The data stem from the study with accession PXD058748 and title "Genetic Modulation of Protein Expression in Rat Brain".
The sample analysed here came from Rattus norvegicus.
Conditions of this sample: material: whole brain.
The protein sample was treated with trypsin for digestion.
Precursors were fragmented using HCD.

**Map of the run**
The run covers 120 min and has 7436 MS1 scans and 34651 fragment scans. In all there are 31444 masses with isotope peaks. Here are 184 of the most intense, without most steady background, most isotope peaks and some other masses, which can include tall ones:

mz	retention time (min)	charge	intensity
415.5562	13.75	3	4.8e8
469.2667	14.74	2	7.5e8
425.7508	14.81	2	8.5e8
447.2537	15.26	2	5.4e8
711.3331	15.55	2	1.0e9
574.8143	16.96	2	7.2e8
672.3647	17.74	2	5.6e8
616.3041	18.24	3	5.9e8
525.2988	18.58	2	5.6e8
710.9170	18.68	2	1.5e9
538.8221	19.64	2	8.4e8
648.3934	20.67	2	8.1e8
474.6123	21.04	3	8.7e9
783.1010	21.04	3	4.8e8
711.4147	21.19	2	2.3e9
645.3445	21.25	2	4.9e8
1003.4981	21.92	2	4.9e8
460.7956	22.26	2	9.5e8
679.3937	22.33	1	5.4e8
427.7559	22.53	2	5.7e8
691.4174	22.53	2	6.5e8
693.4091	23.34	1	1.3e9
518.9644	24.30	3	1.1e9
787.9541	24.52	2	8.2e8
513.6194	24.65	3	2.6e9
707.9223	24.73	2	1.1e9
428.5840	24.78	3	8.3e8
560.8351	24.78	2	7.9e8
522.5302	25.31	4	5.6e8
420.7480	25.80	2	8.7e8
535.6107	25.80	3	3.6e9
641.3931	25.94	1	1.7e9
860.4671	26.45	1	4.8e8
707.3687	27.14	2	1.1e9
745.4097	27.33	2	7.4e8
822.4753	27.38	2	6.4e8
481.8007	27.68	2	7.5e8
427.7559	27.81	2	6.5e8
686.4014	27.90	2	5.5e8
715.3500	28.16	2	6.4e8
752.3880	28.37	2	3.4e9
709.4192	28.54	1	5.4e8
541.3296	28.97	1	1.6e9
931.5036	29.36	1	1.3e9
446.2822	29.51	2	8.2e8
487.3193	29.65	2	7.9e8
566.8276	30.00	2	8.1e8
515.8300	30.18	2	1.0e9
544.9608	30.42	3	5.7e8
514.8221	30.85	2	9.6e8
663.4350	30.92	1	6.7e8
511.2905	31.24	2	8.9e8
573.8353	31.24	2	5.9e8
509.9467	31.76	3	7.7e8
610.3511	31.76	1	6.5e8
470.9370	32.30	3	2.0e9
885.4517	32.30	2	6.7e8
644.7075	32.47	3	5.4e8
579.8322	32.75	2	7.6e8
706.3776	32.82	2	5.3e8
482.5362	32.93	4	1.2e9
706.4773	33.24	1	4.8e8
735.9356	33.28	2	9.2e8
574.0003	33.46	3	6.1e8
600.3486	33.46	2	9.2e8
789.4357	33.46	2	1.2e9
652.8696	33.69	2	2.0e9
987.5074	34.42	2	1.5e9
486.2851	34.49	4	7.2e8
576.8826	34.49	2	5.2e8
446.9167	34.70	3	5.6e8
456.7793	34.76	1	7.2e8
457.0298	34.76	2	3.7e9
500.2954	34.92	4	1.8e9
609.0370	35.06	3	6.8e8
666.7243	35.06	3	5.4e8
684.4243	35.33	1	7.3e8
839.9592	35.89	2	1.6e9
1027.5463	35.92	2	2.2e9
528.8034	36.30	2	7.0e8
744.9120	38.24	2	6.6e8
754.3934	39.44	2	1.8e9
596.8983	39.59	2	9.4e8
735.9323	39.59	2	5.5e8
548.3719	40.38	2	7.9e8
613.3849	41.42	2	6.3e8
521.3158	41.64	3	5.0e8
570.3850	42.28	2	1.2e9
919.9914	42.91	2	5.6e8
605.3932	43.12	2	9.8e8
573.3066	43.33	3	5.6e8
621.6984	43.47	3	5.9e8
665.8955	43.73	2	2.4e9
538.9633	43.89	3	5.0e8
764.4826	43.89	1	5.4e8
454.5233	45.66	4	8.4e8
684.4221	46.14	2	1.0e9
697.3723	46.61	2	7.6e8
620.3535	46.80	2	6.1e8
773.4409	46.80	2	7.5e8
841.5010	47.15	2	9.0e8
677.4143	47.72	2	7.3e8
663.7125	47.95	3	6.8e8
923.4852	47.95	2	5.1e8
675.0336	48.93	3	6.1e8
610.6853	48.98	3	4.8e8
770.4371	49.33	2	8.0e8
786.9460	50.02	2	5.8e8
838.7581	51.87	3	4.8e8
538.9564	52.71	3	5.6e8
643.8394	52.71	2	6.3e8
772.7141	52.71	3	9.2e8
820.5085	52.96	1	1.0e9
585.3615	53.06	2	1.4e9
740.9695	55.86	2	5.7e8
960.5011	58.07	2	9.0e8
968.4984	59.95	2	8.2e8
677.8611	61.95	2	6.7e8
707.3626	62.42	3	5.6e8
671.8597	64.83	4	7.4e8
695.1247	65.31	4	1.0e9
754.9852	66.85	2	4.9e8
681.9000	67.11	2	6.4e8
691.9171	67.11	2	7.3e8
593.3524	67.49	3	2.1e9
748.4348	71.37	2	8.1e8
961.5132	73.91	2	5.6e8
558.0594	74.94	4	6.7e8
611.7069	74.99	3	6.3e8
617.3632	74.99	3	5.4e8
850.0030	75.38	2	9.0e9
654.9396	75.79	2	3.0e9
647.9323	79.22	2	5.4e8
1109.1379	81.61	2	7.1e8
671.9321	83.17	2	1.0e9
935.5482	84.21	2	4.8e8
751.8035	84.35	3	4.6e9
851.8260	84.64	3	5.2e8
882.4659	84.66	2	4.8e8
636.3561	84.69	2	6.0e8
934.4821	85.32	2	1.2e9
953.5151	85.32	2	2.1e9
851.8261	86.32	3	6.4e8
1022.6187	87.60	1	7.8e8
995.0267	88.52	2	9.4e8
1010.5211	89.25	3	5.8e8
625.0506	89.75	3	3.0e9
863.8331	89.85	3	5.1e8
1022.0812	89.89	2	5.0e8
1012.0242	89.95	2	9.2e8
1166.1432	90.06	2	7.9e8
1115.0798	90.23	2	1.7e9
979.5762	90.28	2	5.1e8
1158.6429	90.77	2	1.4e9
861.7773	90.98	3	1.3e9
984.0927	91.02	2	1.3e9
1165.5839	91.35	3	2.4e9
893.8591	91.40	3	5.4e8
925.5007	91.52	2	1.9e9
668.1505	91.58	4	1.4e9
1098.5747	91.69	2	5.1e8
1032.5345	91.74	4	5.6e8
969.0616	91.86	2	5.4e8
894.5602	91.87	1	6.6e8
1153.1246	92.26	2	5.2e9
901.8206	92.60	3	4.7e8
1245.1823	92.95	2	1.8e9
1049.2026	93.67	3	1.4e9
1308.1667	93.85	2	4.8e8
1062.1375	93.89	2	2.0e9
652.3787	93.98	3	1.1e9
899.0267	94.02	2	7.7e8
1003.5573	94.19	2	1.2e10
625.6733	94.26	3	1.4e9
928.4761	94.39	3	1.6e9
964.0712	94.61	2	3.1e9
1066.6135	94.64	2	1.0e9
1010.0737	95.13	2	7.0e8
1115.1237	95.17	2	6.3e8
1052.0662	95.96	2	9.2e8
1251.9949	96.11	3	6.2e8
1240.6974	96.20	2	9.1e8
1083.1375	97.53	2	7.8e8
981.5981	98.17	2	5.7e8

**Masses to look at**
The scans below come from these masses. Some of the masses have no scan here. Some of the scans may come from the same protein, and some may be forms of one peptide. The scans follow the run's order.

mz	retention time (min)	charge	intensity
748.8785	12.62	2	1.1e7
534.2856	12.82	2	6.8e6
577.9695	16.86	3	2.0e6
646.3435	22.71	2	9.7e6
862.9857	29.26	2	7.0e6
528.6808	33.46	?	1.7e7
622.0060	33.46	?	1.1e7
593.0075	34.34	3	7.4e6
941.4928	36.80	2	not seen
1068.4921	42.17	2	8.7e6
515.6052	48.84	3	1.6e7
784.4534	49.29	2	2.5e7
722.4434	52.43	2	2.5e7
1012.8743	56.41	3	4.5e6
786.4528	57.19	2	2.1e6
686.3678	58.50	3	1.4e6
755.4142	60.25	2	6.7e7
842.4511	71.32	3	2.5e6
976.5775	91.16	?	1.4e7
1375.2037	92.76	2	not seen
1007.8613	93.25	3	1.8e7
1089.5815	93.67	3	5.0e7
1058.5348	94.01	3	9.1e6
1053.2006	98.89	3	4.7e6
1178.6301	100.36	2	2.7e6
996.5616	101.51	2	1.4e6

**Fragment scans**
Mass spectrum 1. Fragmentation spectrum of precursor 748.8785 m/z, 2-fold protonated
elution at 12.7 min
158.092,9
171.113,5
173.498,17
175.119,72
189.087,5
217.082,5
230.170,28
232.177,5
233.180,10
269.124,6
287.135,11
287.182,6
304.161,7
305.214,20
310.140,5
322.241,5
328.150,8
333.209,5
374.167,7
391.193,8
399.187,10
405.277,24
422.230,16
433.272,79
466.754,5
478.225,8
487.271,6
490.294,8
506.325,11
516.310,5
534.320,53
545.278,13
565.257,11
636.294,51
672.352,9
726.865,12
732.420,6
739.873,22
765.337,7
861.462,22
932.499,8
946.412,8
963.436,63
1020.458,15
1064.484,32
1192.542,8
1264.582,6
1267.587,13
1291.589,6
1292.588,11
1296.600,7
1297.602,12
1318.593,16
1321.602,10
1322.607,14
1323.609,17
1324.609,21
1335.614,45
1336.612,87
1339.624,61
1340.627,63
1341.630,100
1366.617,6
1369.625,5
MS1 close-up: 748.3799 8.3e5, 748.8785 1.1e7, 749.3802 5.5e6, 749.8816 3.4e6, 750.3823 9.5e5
Sequence: (tmtpro)-QTPTEASSSER, 99%
Source protein: TSC22 domain family protein 1 (Tsc22d1, P62501)
Annotated peaks: y1+ 175.119 | y2+ 304.161 | y3+ 391.193 | y4+ 478.225 | y5+ 565.257 | y6+ 636.294 | y7+ 765.337 | y9+ 963.436 | y10+ 1064.484 | b1+ 433.272 | b2+ 534.320 | b4+ 732.420 | b5+ 861.462 | b6+ 932.499 | y1-NH3+ 158.092 | y2-NH3+ 287.135 | y3-NH3+ 374.167 | y6-NH3++ 310.140 | y9-NH3+ 946.412 | b2-H2O+ 516.310 | a1+ 405.277 | a2+ 506.325 | p-H2O++ 739.873 | internal-SE-CO 189.087 | internal-SE 217.082 | internal-PTE 328.150 | internal-PTEA 399.187 | tag ion 305.214

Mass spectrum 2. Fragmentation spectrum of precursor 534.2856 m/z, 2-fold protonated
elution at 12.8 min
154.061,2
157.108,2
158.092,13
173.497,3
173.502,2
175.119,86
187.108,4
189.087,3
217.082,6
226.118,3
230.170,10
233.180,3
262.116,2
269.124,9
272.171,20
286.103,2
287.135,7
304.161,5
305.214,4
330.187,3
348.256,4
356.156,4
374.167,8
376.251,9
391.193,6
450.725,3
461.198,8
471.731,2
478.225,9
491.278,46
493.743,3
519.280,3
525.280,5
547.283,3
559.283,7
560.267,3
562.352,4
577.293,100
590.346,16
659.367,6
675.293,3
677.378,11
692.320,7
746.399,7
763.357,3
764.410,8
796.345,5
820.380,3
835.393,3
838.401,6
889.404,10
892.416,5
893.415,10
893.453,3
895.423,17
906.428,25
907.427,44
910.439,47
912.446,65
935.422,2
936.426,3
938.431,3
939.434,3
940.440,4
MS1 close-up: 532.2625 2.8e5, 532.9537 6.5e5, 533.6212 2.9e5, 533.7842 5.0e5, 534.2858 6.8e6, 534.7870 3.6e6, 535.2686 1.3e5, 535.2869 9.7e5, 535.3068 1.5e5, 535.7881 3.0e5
Sequence: (tmtpro)-ADVSSER, 99%
Source protein: small monomeric GTPase (Rab37, A0A8I6ALE4)
Annotated peaks: y1+ 175.119 | y2+ 304.161 | y3+ 391.193 | y4+ 478.225 | y5+ 577.293 | y6+ 692.320 | b1+ 376.251 | b2+ 491.278 | b3+ 590.346 | b4+ 677.378 | b5+ 764.410 | b6+ 893.453 | y1-H2O+ 157.108 | y1-NH3+ 158.092 | y2-NH3+ 287.135 | y3-NH3+ 374.167 | y4-NH3+ 461.198 | y5-H2O+ 559.283 | y5-NH3+ 560.267 | y6-NH3+ 675.293 | b4-H2O+ 659.367 | b5-H2O+ 746.399 | a1+ 348.256 | a3+ 562.352 | p-H2O++ 525.280 | internal-VS 187.108 | internal-SE-CO 189.087 | internal-SE 217.082 | tag ion 305.214

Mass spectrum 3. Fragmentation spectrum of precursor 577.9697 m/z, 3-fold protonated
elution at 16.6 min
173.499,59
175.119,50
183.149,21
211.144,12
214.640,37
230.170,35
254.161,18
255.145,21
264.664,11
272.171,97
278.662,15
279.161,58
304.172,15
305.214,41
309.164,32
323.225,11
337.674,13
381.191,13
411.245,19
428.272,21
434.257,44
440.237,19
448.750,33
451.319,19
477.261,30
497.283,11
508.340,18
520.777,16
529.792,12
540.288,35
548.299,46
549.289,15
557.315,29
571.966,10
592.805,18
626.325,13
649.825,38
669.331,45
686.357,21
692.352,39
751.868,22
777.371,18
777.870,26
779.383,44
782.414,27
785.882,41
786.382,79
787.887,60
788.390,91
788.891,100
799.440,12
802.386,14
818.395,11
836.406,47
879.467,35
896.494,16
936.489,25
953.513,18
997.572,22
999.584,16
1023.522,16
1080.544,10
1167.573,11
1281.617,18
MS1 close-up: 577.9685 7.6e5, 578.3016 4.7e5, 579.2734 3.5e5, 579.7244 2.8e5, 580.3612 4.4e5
Sequence: (tmtpro)-ENSGSGPLEERPR, 99%
Source protein: Cadherin EGF LAG seven-pass G-type receptor 2 (Celsr2, Q9QYP2)
Annotated peaks: y1+ 175.119 | y2+ 272.171 | y3+ 428.272 | y3++ 214.640 | y4+ 557.315 | y4++ 279.161 | y5+ 686.357 | y6+ 799.440 | y7+ 896.494 | y7++ 448.750 | y8+ 953.513 | y8++ 477.261 | y9++ 520.777 | y10++ 549.289 | y11++ 592.805 | y12++ 649.825 | b1+ 434.257 | b2+ 548.299 | b4+ 692.352 | b5+ 779.383 | b6+ 836.406 | y2-H2O+ 254.161 | y2-NH3+ 255.145 | y3-NH3+ 411.245 | y4-NH3+ 540.288 | y5-NH3+ 669.331 | y6-NH3+ 782.414 | y7-NH3+ 879.467 | y7-NH3++ 440.237 | y8-NH3+ 936.489 | y9-NH3+ 1023.522 | y10-NH3+ 1080.544 | y11-NH3+ 1167.573 | y12-NH3+ 1281.617 | b6-H2O+ 818.395 | p-H2O+++ 571.966 | internal-PL-CO 183.149 | internal-PL 211.144 | tag ion 305.214

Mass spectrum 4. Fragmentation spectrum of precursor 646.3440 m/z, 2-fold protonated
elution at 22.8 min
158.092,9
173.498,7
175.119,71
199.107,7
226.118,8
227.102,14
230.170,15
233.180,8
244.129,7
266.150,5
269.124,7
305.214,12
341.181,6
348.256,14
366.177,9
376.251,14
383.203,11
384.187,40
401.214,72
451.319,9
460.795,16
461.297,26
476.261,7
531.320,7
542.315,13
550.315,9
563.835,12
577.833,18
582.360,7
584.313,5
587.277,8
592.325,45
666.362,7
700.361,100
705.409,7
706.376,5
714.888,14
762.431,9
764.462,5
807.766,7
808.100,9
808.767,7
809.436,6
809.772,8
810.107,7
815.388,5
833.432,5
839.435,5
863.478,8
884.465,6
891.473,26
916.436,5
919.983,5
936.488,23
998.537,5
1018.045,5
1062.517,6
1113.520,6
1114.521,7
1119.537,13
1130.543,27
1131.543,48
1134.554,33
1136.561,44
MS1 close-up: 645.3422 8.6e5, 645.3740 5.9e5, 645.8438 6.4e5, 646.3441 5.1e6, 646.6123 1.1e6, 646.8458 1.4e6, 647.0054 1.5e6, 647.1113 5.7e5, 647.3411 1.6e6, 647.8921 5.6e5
Sequence: (tmtpro)-ATDLGEPER, 99%
Source protein: TSC22 domain family protein 1 (Tsc22d1, P62501)
Annotated peaks: y1+ 175.119 | y3+ 401.214 | y5+ 587.277 | y6+ 700.361 | y7+ 815.388 | y8+ 916.436 | b1+ 376.251 | b3+ 592.325 | b4+ 705.409 | b5+ 762.431 | b6+ 891.473 | y1-NH3+ 158.092 | y3-H2O+ 383.203 | y3-NH3+ 384.187 | a1+ 348.256 | a6+ 863.478 | internal-EP-CO 199.107 | internal-EP 227.102 | tag ion 305.214

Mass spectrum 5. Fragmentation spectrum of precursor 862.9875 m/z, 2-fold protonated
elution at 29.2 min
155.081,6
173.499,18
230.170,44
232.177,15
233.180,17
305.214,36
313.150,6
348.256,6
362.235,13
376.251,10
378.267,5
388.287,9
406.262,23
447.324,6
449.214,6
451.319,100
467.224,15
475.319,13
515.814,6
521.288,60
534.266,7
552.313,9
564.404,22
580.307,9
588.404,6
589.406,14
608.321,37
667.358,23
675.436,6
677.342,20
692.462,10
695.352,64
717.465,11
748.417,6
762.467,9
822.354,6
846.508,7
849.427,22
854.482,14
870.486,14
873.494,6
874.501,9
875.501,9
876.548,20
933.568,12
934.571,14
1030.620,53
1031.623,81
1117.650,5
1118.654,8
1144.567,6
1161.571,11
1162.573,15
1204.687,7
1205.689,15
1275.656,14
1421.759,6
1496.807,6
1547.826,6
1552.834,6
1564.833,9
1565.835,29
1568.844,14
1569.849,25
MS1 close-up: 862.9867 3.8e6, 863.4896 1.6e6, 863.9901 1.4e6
Sequence: (tmtpro)-TDSSPGPSQIK(tmtpro), 99%
Source protein: Reversion-inducing-cysteine-rich protein with kazal motifs (Reck, A0A8I5ZRL0)
Annotated peaks: y1+ 451.319 | y2+ 564.404 | y3+ 692.462 | y5+ 876.548 | y6+ 933.568 | y7+ 1030.620 | y7++ 515.814 | y8+ 1117.650 | y9+ 1204.687 | b1+ 406.262 | b2+ 521.288 | b3+ 608.321 | b4+ 695.352 | b6+ 849.427 | b9+ 1161.571 | y3-NH3+ 675.436 | y4-NH3+ 762.467 | b4-H2O+ 677.342 | a1+ 378.267 | a4+ 667.358 | internal-PG 155.081 | internal-PSQ 313.150 | internal-PGPSQ 467.224 | internal-PGPSQI 580.307 | tag ion 305.214 | y6+ M+1 934.571

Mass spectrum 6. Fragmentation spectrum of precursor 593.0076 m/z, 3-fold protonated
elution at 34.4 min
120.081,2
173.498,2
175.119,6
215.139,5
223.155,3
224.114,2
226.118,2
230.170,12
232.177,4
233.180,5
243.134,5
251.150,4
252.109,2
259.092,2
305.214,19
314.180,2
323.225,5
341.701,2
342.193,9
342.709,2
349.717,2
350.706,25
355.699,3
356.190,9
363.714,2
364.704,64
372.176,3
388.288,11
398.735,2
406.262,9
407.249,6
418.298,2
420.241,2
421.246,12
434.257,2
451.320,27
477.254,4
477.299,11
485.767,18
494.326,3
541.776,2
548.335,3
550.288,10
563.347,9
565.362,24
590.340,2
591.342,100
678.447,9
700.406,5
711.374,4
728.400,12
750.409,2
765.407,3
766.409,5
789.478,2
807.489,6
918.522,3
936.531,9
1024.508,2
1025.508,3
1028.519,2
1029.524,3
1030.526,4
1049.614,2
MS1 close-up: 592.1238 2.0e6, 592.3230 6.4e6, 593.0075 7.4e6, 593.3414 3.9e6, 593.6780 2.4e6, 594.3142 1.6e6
Sequence: (tmtpro)-TANHLEELNK(tmtpro), 99%
Source protein: BAG family molecular chaperone regulator 1 (Bag1, B0K019)
Annotated peaks: y1+ 451.320 | y2+ 565.362 | y3+ 678.447 | y4+ 807.489 | y5+ 936.531 | y6+ 1049.614 | b1+ 406.262 | b2+ 477.299 | b3+ 591.342 | b4+ 728.400 | b4++ 364.704 | b5++ 421.246 | b6++ 485.767 | b7++ 550.288 | y2-NH3+ 548.335 | y4-H2O+ 789.478 | y5-H2O+ 918.522 | b4-NH3+ 711.374 | b4-H2O++ 355.699 | b4-NH3++ 356.190 | b6-NH3++ 477.254 | b7-NH3++ 541.776 | a3+ 563.347 | a4+ 700.406 | internal-LE-CO 215.139 | internal-HL-CO 223.155 | internal-NH-CO 224.114 | internal-LE 243.134 | internal-HL 251.150 | internal-NH 252.109 | internal-EE 259.092 | internal-LEE 372.176 | tag ion 305.214

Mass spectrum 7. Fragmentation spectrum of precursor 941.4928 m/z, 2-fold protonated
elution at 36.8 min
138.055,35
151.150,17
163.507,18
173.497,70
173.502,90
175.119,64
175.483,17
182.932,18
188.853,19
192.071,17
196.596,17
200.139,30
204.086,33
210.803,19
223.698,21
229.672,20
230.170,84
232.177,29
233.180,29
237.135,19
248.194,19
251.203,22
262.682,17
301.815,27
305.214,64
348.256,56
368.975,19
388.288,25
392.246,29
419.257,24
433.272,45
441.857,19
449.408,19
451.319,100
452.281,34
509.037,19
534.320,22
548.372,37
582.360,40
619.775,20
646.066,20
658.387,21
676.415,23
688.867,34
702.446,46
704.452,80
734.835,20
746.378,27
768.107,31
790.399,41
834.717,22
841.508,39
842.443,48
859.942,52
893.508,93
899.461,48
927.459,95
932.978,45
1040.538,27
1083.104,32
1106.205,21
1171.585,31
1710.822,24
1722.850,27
Sequence: (tmtpro)-QENNHLMEMK(tmtpro), 99%
Source protein: Rho-associated protein kinase 2 (Rock2, Q62868)
Annotated peaks: y1+ 451.319 | y2+ 582.360 | y4+ 842.443 | b1+ 433.272 | b4+ 790.399 | b5+ 927.459 | b6+ 1040.538 | b7+ 1171.585 | a2+ 534.320 | a5+ 899.461 | p-NH3++ 932.978 | tag ion 305.214

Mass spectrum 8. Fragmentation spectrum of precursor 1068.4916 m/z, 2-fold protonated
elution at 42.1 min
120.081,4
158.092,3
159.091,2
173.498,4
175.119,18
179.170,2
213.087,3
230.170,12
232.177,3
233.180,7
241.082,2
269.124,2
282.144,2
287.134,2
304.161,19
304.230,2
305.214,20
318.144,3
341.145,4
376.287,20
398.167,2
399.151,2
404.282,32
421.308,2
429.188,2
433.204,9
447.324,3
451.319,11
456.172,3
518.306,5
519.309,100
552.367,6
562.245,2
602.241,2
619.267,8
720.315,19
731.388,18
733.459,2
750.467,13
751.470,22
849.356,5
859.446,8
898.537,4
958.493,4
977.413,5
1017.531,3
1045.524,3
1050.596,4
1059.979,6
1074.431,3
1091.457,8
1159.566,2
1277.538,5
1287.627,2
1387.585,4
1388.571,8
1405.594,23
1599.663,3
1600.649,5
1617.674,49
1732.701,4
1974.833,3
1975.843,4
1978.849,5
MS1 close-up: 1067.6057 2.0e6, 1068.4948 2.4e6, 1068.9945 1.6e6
Sequence: (tmtpro)-VDPDQWNQETGEEER, 99%
Source protein: Interleukin-1 receptor accessory protein-like 1 (Il1rapl1, P59824)
Annotated peaks: y1+ 175.119 | y2+ 304.161 | y3+ 433.204 | y4+ 562.245 | y5+ 619.267 | y6+ 720.315 | y7+ 849.356 | y8+ 977.413 | y9+ 1091.457 | y10+ 1277.538 | y11+ 1405.594 | y13+ 1617.674 | y14+ 1732.701 | b1+ 404.282 | b2+ 519.309 | b4+ 731.388 | b5+ 859.446 | b6+ 1045.524 | b7+ 1159.566 | b8+ 1287.627 | y1-NH3+ 158.092 | y2-NH3+ 287.134 | y5-NH3+ 602.241 | y9-NH3+ 1074.431 | y11-H2O+ 1387.585 | y11-NH3+ 1388.571 | y13-H2O+ 1599.663 | y13-NH3+ 1600.649 | a1+ 376.287 | a6+ 1017.531 | p-NH3++ 1059.979 | internal-DP 213.087 | internal-PDQ 341.145 | internal-QWN 429.188 | internal-DPDQ 456.172 | imm W 159.091 | tag ion 305.214

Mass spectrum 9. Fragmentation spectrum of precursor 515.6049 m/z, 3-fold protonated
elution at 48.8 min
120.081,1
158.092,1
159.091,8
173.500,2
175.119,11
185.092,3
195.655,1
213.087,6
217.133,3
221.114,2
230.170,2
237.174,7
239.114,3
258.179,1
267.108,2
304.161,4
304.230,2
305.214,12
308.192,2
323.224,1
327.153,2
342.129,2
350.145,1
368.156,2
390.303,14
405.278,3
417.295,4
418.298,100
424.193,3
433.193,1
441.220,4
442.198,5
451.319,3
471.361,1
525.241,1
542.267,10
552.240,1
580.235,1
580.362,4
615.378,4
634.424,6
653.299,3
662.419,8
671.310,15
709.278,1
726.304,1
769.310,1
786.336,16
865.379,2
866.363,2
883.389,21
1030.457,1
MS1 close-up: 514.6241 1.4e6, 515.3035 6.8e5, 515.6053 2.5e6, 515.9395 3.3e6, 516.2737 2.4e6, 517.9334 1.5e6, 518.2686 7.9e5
Sequence: (tmtpro)-LPFPDETHER, 99%
Source protein: Glycosylphosphatidylinositol anchor attachment 1 (Gpaa1, F7EVW7)
Annotated peaks: y1+ 175.119 | y2+ 304.161 | y3+ 441.220 | y3++ 221.114 | y4+ 542.267 | y5+ 671.310 | y6+ 786.336 | y7+ 883.389 | y7++ 442.198 | y8+ 1030.457 | b1+ 418.298 | b3+ 662.419 | y1-NH3+ 158.092 | y3-NH3+ 424.193 | y4-NH3+ 525.241 | y5-H2O+ 653.299 | y5-H2O++ 327.153 | y6-NH3+ 769.310 | y7-H2O+ 865.379 | y7-NH3+ 866.363 | y7-H2O++ 433.193 | a1+ 390.303 | a3+ 634.424 | internal-PD-CO 185.092 | internal-PD 213.087 | internal-TH 239.114 | internal-HE 267.108 | internal-PDE 342.129 | internal-ETH-H2O 350.145 | internal-ETH 368.156 | internal-PDETH 580.235 | internal-PDETHE 709.278 | imm F 120.081 | tag ion 305.214

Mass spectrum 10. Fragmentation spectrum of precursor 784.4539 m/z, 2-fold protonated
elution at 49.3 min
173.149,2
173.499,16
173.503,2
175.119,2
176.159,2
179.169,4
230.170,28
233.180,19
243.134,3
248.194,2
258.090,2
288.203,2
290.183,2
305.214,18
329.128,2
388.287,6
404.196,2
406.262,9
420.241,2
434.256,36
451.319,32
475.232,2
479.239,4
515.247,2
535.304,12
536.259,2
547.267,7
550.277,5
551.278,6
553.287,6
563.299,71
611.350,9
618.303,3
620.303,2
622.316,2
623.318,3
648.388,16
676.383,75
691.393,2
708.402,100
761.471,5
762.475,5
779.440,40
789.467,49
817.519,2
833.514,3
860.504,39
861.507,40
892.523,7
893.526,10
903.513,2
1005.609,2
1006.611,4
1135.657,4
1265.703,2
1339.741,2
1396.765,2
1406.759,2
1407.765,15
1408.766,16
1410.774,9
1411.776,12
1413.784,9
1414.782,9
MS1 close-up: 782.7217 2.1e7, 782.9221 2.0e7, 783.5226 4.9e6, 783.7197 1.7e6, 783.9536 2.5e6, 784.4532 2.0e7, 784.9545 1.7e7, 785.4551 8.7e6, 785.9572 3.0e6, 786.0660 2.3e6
Sequence: (tmtpro)-EEIIAPC(cam)K(tmtpro), 99%
Source protein: Rho-associated protein kinase 2 (Rock2, Q62868)
Annotated peaks: y1+ 451.319 | y2+ 611.350 | y3+ 708.402 | y4+ 779.440 | y5+ 892.523 | y6+ 1005.609 | b1+ 434.256 | b2+ 563.299 | b3+ 676.383 | b4+ 789.467 | b5+ 860.504 | a1+ 406.262 | a2+ 535.304 | a3+ 648.388 | a4+ 761.471 | internal-EI 243.134 | internal-PC(cam) 258.090 | internal-APC(cam) 329.128 | tag ion 305.214 | b5+ M+1 861.507

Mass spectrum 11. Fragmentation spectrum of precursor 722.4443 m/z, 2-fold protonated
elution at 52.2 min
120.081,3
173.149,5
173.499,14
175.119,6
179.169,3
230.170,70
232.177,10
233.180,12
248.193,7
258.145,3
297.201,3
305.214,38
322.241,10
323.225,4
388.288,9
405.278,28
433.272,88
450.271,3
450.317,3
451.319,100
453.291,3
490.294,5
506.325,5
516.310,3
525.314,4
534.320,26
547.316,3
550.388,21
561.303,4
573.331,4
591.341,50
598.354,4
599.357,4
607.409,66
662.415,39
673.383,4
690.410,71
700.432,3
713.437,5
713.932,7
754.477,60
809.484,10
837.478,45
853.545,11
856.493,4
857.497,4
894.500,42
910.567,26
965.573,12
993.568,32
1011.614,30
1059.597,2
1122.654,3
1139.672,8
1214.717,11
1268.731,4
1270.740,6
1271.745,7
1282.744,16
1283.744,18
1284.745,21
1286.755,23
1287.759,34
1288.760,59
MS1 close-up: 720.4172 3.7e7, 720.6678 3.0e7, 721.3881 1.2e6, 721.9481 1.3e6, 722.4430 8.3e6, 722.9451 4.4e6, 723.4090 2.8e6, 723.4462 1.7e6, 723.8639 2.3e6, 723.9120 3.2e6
Sequence: (tmtpro)-QTGVFGVK(tmtpro), 99%
Source protein: Breakpoint cluster region protein (Bcr, F1LXF1) (or a close relative)
Annotated peaks: y1+ 451.319 | y2+ 550.388 | y3+ 607.409 | y4+ 754.477 | y5+ 853.545 | y6+ 910.567 | y7+ 1011.614 | b1+ 433.272 | b2+ 534.320 | b3+ 591.341 | b4+ 690.410 | b5+ 837.478 | b6+ 894.500 | b7+ 993.568 | b2-H2O+ 516.310 | b3-H2O+ 573.331 | b4-NH3+ 673.383 | a1+ 405.278 | a2+ 506.325 | a4+ 662.415 | a5+ 809.484 | a7+ 965.573 | p-H2O++ 713.437 | p-NH3++ 713.932 | internal-TGV 258.145 | imm F 120.081 | tag ion 305.214

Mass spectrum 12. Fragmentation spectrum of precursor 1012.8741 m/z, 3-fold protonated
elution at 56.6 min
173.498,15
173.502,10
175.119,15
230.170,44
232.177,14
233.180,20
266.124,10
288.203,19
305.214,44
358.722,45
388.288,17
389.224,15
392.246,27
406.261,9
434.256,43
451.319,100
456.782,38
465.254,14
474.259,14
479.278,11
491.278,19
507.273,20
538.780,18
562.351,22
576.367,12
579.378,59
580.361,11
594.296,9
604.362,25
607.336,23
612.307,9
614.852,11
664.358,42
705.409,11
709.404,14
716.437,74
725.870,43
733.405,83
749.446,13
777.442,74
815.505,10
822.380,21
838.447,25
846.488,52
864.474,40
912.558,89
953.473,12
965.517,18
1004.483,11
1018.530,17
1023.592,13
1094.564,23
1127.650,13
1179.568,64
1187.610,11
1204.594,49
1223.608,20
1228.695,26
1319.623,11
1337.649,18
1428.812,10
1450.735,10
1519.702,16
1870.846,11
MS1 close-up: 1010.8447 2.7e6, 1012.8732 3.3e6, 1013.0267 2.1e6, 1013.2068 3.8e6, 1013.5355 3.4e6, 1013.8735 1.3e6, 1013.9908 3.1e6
Sequence: (tmtpro)-SSQGLSTEENLSASITSQPVHQK(tmtpro), 99%
Source protein: Transmembrane anterior posterior transformation 1 (Tapt1, A0A8I6A632)
Annotated peaks: y1+ 451.319 | y2+ 579.378 | y3+ 716.437 | y3++ 358.722 | y4+ 815.505 | y5+ 912.558 | y5++ 456.782 | y7+ 1127.650 | y8+ 1228.695 | y8++ 614.852 | y10+ 1428.812 | b1+ 392.246 | b2+ 479.278 | b3+ 607.336 | b4+ 664.358 | b5+ 777.442 | b6+ 864.474 | b7+ 965.517 | b8+ 1094.564 | b9+ 1223.608 | b10+ 1337.649 | b11+ 1450.735 | y2-NH3+ 562.351 | y6-NH3+ 1023.592 | a5+ 749.446 | internal-HQ 266.124 | tag ion 305.214
Another precursor seems to contribute: (tmtpro)-EGLELPEDEEEK(tmtpro)/2 at m/z 1013.03, with b2+ 491.278 | y2+ 580.361 | b3+ 604.362 | y3+ 709.404 | b4+ 733.405 | y4+ 838.447 | b5+ 846.488 | y5+ 953.473 | y7+ 1179.568 | b8+ 1187.610

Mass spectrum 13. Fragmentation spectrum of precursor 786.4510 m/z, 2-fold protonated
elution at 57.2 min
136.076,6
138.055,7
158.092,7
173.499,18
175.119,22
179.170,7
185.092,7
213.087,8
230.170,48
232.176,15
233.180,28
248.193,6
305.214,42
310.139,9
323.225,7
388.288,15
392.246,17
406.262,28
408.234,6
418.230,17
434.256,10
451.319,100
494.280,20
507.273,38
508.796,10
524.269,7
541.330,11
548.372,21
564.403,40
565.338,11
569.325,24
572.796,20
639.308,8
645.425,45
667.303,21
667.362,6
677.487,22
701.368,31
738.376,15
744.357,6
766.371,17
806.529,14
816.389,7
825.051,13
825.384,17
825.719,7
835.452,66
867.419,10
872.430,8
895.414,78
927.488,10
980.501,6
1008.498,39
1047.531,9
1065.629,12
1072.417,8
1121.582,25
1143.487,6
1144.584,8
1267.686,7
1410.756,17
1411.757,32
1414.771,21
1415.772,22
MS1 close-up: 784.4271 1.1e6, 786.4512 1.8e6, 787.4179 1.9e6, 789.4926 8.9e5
Sequence: (tmtpro)-SDC(cam)VEILK(tmtpro), 99%
Source protein: Reversion-inducing-cysteine-rich protein with kazal motifs (Reck, A0A8I5ZRL0)
Annotated peaks: y1+ 451.319 | y2+ 564.403 | y3+ 677.487 | y4+ 806.529 | y6+ 1065.629 | b1+ 392.246 | b2+ 507.273 | b3+ 667.303 | b4+ 766.371 | b5+ 895.414 | b6+ 1008.498 | b7+ 1121.582 | a3+ 639.308 | a4+ 738.376 | a5+ 867.419 | a6+ 980.501 | tag ion 305.214

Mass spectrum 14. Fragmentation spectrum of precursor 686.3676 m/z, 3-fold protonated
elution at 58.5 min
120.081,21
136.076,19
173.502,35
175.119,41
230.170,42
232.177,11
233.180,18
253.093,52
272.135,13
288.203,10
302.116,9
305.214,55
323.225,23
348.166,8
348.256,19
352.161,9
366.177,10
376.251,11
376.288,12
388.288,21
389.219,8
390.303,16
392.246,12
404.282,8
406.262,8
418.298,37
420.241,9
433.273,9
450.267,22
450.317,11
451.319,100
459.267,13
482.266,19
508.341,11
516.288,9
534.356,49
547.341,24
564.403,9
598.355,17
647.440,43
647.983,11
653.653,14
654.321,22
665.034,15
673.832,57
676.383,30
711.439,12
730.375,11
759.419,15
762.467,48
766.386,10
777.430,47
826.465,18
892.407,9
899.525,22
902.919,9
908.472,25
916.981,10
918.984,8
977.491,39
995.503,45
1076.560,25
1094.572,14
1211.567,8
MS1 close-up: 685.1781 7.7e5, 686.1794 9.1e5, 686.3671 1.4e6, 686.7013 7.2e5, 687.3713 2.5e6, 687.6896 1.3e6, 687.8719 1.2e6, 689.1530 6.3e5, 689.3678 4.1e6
Sequence: (tmtpro)-IEETMSVHDIM(ox)K(tmtpro), 99%
Source protein: Ankyrin-3 (Ank3, O70511)
Annotated peaks: y1+ 451.319 | y2+ 598.355 | y3+ 711.439 | y4+ 826.465 | y5++ 482.266 | b1+ 418.298 | b2+ 547.341 | b3+ 676.383 | b4+ 777.430 | b5+ 908.472 | b6+ 995.503 | b7+ 1094.572 | b9++ 673.832 | b10++ 730.375 | y2-CH4SO+ 534.356 | y3-CH4SO+ 647.440 | y4-CH4SO+ 762.467 | y5-CH4SO+ 899.525 | y5-CH4SO++ 450.267 | b4-H2O+ 759.419 | b6-H2O+ 977.491 | b7-H2O+ 1076.560 | a1+ 390.303 | p-CH4SO+++ 665.034 | internal-VHD 352.161 | internal-HDI 366.177 | tag ion 305.214

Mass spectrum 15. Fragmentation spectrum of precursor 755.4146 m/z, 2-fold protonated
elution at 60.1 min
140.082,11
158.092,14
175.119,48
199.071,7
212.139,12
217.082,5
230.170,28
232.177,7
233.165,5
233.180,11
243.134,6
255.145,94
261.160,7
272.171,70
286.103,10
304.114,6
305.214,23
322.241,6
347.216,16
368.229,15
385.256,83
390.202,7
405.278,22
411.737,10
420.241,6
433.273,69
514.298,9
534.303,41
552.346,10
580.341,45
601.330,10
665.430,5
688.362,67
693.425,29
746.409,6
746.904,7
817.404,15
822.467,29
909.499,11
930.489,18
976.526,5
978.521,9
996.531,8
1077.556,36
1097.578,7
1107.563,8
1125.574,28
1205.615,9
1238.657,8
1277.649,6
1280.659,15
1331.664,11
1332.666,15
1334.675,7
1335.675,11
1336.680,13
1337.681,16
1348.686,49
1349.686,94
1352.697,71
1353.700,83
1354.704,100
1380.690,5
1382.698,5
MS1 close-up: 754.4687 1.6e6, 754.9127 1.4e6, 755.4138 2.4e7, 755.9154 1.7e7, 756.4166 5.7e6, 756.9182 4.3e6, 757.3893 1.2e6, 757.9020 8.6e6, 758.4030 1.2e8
Sequence: (tmtpro)-QFLESSELPR, 99%
Source protein: Sorting nexin-2 (Snx2, F7ENB2)
Annotated peaks: y1+ 175.119 | y2+ 272.171 | y3+ 385.256 | y4+ 514.298 | y5+ 601.330 | y6+ 688.362 | y7+ 817.404 | y8+ 930.489 | y9+ 1077.556 | b1+ 433.273 | b2+ 580.341 | b3+ 693.425 | b4+ 822.467 | b5+ 909.499 | b6+ 996.531 | b7+ 1125.574 | b8+ 1238.657 | y1-NH3+ 158.092 | y2-NH3+ 255.145 | y3-NH3+ 368.229 | b6-H2O+ 978.521 | b7-H2O+ 1107.563 | a1+ 405.278 | a2+ 552.346 | a3+ 665.430 | a7+ 1097.578 | p-H2O++ 746.409 | p-NH3++ 746.904 | internal-ES-H2O 199.071 | internal-ES 217.082 | internal-FL-CO 233.165 | internal-LE 243.134 | internal-FL 261.160 | internal-ESS-H2O 286.103 | internal-ESS 304.114 | internal-FLE 390.202 | tag ion 305.214

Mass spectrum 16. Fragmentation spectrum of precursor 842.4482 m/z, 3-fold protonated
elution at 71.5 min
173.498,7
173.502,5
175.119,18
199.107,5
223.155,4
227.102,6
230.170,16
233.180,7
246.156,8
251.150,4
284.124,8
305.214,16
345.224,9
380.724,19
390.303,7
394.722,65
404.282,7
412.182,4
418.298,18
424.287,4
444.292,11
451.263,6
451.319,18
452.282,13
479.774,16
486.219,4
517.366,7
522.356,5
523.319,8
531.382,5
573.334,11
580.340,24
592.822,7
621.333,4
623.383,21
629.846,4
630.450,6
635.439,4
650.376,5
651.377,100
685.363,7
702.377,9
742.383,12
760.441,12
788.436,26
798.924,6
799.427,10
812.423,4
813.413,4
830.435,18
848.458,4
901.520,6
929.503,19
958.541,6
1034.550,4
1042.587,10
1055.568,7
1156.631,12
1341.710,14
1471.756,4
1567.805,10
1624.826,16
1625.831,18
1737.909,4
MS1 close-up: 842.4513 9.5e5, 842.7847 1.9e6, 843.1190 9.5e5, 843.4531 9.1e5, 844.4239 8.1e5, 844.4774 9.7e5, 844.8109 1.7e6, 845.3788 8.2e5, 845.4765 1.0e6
Sequence: (tmtpro)-FAGAHLGPEGQNLVQEEVVAR, 99%
Source protein: tRNA-dihydrouridine(47) synthase [NAD(P)(+)]-like (Dus3l, Q3KRC5)
Annotated peaks: y1+ 175.119 | y2+ 246.156 | y3+ 345.224 | y4+ 444.292 | y5+ 573.334 | y6+ 702.377 | y7+ 830.435 | y8+ 929.503 | y9+ 1042.587 | y10+ 1156.631 | y12+ 1341.710 | y14+ 1567.805 | y15+ 1624.826 | y16+ 1737.909 | b1+ 452.282 | b2+ 523.319 | b3+ 580.340 | b4+ 651.377 | b5+ 788.436 | b5++ 394.722 | b6+ 901.520 | b6++ 451.263 | b7+ 958.541 | b7++ 479.774 | b9++ 592.822 | b10++ 621.333 | b11++ 685.363 | b12++ 742.383 | b13++ 798.924 | b14++ 848.458 | y7-H2O+ 812.423 | y7-NH3+ 813.413 | a1+ 424.287 | a4+ 623.383 | a5+ 760.441 | internal-PE-CO 199.107 | internal-HL-CO 223.155 | internal-PE 227.102 | internal-HL 251.150 | internal-GPE 284.124 | internal-PEGQ 412.182 | internal-VQEE 486.219 | tag ion 305.214 | b13++ M+1 799.427 | y15+ M+1 1625.831

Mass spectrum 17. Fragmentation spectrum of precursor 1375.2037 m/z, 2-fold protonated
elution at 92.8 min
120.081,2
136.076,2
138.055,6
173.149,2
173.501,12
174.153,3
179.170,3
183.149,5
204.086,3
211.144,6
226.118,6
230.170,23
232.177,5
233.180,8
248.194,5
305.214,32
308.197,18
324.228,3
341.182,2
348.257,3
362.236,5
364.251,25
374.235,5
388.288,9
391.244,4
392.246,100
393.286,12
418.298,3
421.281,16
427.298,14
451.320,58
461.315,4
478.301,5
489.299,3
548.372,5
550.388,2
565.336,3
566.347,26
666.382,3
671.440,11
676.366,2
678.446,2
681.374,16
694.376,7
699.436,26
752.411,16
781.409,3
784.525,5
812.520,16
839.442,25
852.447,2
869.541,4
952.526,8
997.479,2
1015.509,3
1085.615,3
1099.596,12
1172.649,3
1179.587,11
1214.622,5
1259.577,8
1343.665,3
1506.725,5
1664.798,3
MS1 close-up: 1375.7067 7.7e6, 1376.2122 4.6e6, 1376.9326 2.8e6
Sequence: (tmtpro)-SPPLIGSESAYEDFLSADDK(tmtpro), 99%
Source protein: Microtubule-associated protein 1B (Map1b, P15205)
Annotated peaks: y1+ 451.320 | y2+ 566.347 | y3+ 681.374 | y4+ 752.411 | y5+ 839.442 | y6+ 952.526 | y7+ 1099.596 | y8+ 1214.622 | y9+ 1343.665 | y10+ 1506.725 | y12+ 1664.798 | y19++ 1179.587 | b1+ 392.246 | b2+ 489.299 | b4+ 699.436 | b5+ 812.520 | b6+ 869.541 | b8+ 1085.615 | b9+ 1172.649 | a1+ 364.251 | a4+ 671.440 | a5+ 784.525 | internal-PL-CO 183.149 | internal-PL 211.144 | internal-PPL 308.197 | internal-PLI 324.228 | internal-PPLI 421.281 | internal-PPLIG 478.301 | internal-PPLIGS 565.336 | imm F 120.081 | imm Y 136.076 | tag ion 305.214

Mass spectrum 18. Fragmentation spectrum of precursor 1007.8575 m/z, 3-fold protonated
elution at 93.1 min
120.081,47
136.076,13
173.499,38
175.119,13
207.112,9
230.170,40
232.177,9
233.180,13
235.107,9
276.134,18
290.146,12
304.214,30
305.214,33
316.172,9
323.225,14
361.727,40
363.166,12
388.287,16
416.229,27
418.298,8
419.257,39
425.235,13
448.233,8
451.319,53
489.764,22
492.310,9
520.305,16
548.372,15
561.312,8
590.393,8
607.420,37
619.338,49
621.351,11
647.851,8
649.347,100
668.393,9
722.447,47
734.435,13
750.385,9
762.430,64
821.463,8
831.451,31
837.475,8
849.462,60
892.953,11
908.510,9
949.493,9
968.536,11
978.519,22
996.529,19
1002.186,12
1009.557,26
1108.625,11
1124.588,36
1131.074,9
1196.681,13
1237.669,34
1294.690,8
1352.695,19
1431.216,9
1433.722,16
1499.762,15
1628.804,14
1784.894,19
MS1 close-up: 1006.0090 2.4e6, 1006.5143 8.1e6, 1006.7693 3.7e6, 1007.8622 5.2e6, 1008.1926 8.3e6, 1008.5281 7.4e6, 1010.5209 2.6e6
Sequence: (tmtpro)-NTEISFQLGVEFDEVTADDRK(tmtpro), 99%
Source protein: Fatty acid-binding protein, heart (Fabp3, P07483)
Annotated peaks: y1+ 451.319 | y2+ 607.420 | y2++ 304.214 | y3+ 722.447 | y3++ 361.727 | y4+ 837.475 | y5+ 908.510 | y6+ 1009.557 | y7+ 1108.625 | y8++ 619.338 | y9+ 1352.695 | y10+ 1499.762 | y10++ 750.385 | y11+ 1628.804 | y13++ 892.953 | y14++ 949.493 | b1+ 419.257 | b2+ 520.305 | b3+ 649.347 | b4+ 762.430 | b5+ 849.462 | b6+ 996.529 | b7+ 1124.588 | b8+ 1237.669 | b9+ 1294.690 | b13+ 1784.894 | y2-NH3+ 590.393 | b5-H2O+ 831.451 | b6-H2O+ 978.519 | a2+ 492.310 | a3+ 621.351 | a4+ 734.435 | a5+ 821.463 | a6+ 968.536 | p-NH3+++ 1002.186 | internal-SF-CO 207.112 | internal-SF 235.107 | internal-FQ 276.134 | internal-SFQ 363.166 | imm F 120.081 | tag ion 305.214

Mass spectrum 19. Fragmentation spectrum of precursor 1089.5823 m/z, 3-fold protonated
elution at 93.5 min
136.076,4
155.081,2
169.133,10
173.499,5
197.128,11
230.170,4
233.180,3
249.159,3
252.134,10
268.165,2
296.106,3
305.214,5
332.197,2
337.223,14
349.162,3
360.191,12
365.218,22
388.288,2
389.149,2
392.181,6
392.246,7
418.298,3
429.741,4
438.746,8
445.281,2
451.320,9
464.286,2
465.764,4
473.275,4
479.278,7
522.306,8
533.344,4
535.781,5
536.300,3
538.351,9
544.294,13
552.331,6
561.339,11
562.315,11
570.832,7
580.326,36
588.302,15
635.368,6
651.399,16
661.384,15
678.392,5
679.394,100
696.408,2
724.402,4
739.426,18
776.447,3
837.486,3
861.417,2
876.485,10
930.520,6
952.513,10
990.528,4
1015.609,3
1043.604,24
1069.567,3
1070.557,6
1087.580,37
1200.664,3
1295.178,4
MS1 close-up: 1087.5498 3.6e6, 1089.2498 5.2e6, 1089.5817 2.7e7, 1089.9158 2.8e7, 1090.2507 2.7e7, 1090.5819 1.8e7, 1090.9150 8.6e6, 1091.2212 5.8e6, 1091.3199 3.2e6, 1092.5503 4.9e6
Sequence: (tmtpro)-SSTVPPGLPVYLDLC(cam)YIPNHSNSK(tmtpro), 99%
Source protein: Microtubule-associated protein 1B (Map1b, P15205)
Annotated peaks: y1+ 451.320 | y2+ 538.351 | y4+ 739.426 | y5+ 876.485 | y5++ 438.746 | y6+ 990.528 | y7+ 1087.580 | y7++ 544.294 | y8+ 1200.664 | b1+ 392.246 | b2+ 479.278 | b3+ 580.326 | b4+ 679.394 | b5+ 776.447 | b7+ 930.520 | b8+ 1043.604 | y3-NH3+ 635.368 | y5-H2O++ 429.741 | y7-H2O+ 1069.567 | y7-NH3+ 1070.557 | y7-NH3++ 535.781 | b3-H2O+ 562.315 | b4-H2O+ 661.384 | a3+ 552.331 | a4+ 651.399 | a8+ 1015.609 | internal-PG 155.081 | internal-VP-CO 169.133 | internal-VP 197.128 | internal-PPG 252.134 | internal-PGL 268.165 | internal-PNH 349.162 | internal-PVY 360.191 | internal-PPGL 365.218 | internal-DLC(cam) 389.149 | internal-YLD 392.181 | internal-PGLPV 464.286 | internal-LPVY 473.275 | internal-PPGLPV 561.339 | internal-PVYLD 588.302 | imm Y 136.076 | tag ion 305.214

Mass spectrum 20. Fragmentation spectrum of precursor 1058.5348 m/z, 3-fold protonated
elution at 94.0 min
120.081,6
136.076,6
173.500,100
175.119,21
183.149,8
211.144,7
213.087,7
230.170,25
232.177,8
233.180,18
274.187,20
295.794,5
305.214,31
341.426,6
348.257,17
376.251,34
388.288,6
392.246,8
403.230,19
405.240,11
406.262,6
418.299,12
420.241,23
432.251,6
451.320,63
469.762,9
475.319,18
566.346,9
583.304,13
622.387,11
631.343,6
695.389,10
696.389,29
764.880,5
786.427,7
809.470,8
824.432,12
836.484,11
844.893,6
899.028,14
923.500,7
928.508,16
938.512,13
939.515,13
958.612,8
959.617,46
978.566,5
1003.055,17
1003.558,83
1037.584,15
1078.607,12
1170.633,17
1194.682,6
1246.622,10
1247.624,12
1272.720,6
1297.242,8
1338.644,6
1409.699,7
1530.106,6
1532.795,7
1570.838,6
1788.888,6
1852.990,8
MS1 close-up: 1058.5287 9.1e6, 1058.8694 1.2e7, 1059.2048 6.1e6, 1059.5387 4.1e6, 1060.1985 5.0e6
Sequence: (tmtpro)-DYIIEVMDSSM(ox)PLIGEHVEEDK(tmtpro), 50%; else (tmtpro)-DYIIEVM(ox)DSSMPLIGEHVEEDK(tmtpro), 45%
Source protein: Synapsin-3 (Syn3, O70441)
Annotated peaks (first sequence): y1+ 451.320 | y2+ 566.346 | y3+ 695.389 | y4+ 824.432 | y5+ 923.500 | y8+ 1246.622 | b1+ 420.241 | b2+ 583.304 | b3+ 696.389 | b4+ 809.470 | b5+ 938.512 | b6+ 1037.584 | a1+ 392.246 | imm Y 136.076 | tag ion 305.214 | b5+ M+1 939.515 | y8+ M+1 1247.624

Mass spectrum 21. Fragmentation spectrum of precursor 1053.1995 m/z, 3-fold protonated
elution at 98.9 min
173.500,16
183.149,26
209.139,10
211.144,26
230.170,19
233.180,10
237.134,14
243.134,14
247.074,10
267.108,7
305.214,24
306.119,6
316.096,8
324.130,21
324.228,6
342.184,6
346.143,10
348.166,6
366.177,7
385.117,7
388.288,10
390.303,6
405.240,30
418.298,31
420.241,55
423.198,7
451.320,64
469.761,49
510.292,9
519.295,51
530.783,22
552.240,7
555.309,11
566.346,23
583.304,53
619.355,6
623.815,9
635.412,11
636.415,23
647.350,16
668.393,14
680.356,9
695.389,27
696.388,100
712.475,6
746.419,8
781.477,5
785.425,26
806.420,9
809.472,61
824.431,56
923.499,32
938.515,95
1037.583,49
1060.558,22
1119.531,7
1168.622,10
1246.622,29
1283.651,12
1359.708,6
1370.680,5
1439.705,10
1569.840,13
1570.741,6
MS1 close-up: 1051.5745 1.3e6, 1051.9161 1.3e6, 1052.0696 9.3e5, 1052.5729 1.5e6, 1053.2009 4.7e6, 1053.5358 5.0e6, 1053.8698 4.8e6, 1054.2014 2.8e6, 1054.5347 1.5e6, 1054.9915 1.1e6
Sequence: (tmtpro)-DYIIEVMDSSMPLIGEHVEEDK(tmtpro), 99%
Source protein: Synapsin-3 (Syn3, O70441)
Annotated peaks: y1+ 451.320 | y2+ 566.346 | y3+ 695.389 | y4+ 824.431 | y5+ 923.499 | y6+ 1060.558 | y6++ 530.783 | y8+ 1246.622 | y8++ 623.815 | y9+ 1359.708 | y9++ 680.356 | y11+ 1569.840 | y11++ 785.425 | b1+ 420.241 | b2+ 583.304 | b3+ 696.388 | b4+ 809.472 | b5+ 938.515 | b6+ 1037.583 | b7+ 1168.622 | b8+ 1283.651 | b9+ 1370.680 | y4-H2O+ 806.420 | b10-H2O+ 1439.705 | b11-H2O+ 1570.741 | a2+ 555.309 | a3+ 668.393 | a4+ 781.477 | internal-PL-CO 183.149 | internal-HV-CO 209.139 | internal-PL 211.144 | internal-HV 237.134 | internal-IE 243.134 | internal-MD 247.074 | internal-EH 267.108 | internal-GEH-H2O 306.119 | internal-GEH 324.130 | internal-PLI 324.228 | internal-MPL 342.184 | internal-VMD 346.143 | internal-EHV-H2O 348.166 | internal-EHV 366.177 | internal-GEHV 423.198 | internal-PLIGE 510.292 | internal-PLIGEH 647.350 | tag ion 305.214

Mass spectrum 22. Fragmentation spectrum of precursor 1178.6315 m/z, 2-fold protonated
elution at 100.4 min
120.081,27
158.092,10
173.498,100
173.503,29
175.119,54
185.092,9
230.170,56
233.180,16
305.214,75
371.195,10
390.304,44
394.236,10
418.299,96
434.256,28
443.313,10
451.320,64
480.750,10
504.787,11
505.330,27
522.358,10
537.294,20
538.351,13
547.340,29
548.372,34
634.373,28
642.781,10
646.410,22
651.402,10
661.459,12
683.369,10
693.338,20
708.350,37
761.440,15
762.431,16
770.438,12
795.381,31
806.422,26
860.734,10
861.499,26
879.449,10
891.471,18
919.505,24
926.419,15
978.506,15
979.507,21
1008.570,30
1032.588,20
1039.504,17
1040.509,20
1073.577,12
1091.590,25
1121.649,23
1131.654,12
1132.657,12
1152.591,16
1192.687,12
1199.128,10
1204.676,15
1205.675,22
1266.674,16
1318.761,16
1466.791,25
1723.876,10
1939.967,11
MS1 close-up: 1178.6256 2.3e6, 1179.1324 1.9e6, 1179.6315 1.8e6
Sequence: (tmtpro)-LSEQESLLLLMSPSMAFR, 99%
Source protein: Breakpoint cluster region protein (Bcr, F1LXF1)
Annotated peaks: y1+ 175.119 | y6+ 708.350 | y7+ 795.381 | y8+ 926.419 | y9+ 1039.504 | y10+ 1152.591 | b1+ 418.299 | b2+ 505.330 | b3+ 634.373 | b4+ 762.431 | b5+ 891.471 | b6+ 978.506 | b7+ 1091.590 | b8+ 1204.676 | y1-NH3+ 158.092 | b7-H2O+ 1073.577 | a1+ 390.304 | imm F 120.081 | tag ion 305.214 | y9+ M+1 1040.509 | b8+ M+1 1205.675

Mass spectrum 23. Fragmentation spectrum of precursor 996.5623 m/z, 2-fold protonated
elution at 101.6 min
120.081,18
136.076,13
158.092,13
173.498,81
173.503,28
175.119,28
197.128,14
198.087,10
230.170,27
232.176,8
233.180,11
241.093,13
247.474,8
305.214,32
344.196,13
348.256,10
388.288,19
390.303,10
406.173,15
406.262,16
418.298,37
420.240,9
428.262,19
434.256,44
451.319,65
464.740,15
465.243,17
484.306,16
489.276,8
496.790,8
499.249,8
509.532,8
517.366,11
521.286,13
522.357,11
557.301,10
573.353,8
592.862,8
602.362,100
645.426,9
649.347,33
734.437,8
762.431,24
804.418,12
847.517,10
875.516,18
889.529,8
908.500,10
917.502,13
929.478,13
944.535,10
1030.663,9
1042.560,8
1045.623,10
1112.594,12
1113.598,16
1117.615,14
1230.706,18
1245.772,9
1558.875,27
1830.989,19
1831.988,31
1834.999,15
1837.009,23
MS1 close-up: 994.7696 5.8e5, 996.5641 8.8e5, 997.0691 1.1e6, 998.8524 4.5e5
Sequence: (tmtpro)-ESQILSLLSDIGSGIR, 99%
Source protein: Inhibitor of nuclear factor kappa-B kinase subunit alpha (Chuk, A6JHE8)
Annotated peaks: y1+ 175.119 | y5+ 489.276 | y6+ 602.362 | y8+ 804.418 | y9+ 917.502 | y11+ 1117.615 | y12+ 1230.706 | y15+ 1558.875 | b1+ 434.256 | b2+ 521.286 | b3+ 649.347 | b4+ 762.431 | b5+ 875.516 | y1-NH3+ 158.092 | b6-H2O+ 944.535 | a1+ 406.262 | a4+ 734.437 | a5+ 847.517 | tag ion 305.214

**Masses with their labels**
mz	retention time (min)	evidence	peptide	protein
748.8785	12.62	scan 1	(tmtpro)-QTPTEASSSER	Tsc22d1
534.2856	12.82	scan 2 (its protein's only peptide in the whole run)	(tmtpro)-ADVSSER	Rab37 (rests on one peptide)
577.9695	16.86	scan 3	(tmtpro)-ENSGSGPLEERPR	Celsr2
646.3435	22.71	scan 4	(tmtpro)-ATDLGEPER	Tsc22d1
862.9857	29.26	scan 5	(tmtpro)-TDSSPGPSQIK(tmtpro)	Reck
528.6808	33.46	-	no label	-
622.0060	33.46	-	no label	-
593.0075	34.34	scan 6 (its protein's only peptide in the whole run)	(tmtpro)-TANHLEELNK(tmtpro)	Bag1 (rests on one peptide)
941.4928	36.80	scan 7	(tmtpro)-QENNHLMEMK(tmtpro)	Rock2
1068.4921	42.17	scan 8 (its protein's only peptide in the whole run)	(tmtpro)-VDPDQWNQETGEEER	Il1rapl1 (rests on one peptide)
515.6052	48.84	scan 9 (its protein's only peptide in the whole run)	(tmtpro)-LPFPDETHER	Gpaa1 (rests on one peptide)
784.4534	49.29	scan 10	(tmtpro)-EEIIAPC(cam)K(tmtpro)	Rock2
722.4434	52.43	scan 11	(tmtpro)-QTGVFGVK(tmtpro)	Bcr (or a close relative)
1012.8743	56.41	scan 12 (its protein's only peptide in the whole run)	(tmtpro)-SSQGLSTEENLSASITSQPVHQK(tmtpro)	Tapt1 (rests on one peptide)
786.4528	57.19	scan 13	(tmtpro)-SDC(cam)VEILK(tmtpro)	Reck
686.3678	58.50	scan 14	(tmtpro)-IEETMSVHDIM(ox)K(tmtpro)	Ank3
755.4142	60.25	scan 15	(tmtpro)-QFLESSELPR	Snx2
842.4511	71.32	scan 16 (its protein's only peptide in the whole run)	(tmtpro)-FAGAHLGPEGQNLVQEEVVAR	Dus3l (rests on one peptide)
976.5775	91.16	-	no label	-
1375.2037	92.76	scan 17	(tmtpro)-SPPLIGSESAYEDFLSADDK(tmtpro)	Map1b
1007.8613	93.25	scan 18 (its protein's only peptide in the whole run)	(tmtpro)-NTEISFQLGVEFDEVTADDRK(tmtpro)	Fabp3 (rests on one peptide)
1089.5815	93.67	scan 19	(tmtpro)-SSTVPPGLPVYLDLC(cam)YIPNHSNSK(tmtpro)	Map1b
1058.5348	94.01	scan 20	(tmtpro)-DYIIEVMDSSM(ox)PLIGEHVEEDK(tmtpro) (site uncertain)	Syn3
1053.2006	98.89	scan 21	(tmtpro)-DYIIEVMDSSMPLIGEHVEEDK(tmtpro)	Syn3
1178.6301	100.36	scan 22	(tmtpro)-LSEQESLLLLMSPSMAFR	Bcr
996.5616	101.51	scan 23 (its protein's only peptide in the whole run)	(tmtpro)-ESQILSLLSDIGSGIR	Chuk (rests on one peptide)

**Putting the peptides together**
- Scans 1 and 4: 2 peptides of TSC22 domain family protein 1 (Tsc22d1, P62501). These scans cover residues 163-171 and 445-455 of its 1050 residues.
- Scans 5 and 13: 2 peptides of Reversion-inducing-cysteine-rich protein with kazal motifs (Reck, A0A8I5ZRL0). These scans cover residues 198-208 and 461-468 of its 999 residues.
- Scans 7 and 10: 2 peptides of Rho-associated protein kinase 2 (Rock2, Q62868). These scans cover residues 829-838 and 1309-1316 of its 1388 residues.
- Scans 11 and 22: 2 peptides of Breakpoint cluster region protein (Bcr, F1LXF1). These scans cover residues 817-834 and 1047-1054 of its 1270 residues. 1 of the peptides could also come from a close relative.
- Scans 17 and 19: 2 peptides of Microtubule-associated protein 1B (Map1b, P15205). These scans cover residues 1393-1412 and 2340-2363 of its 2461 residues.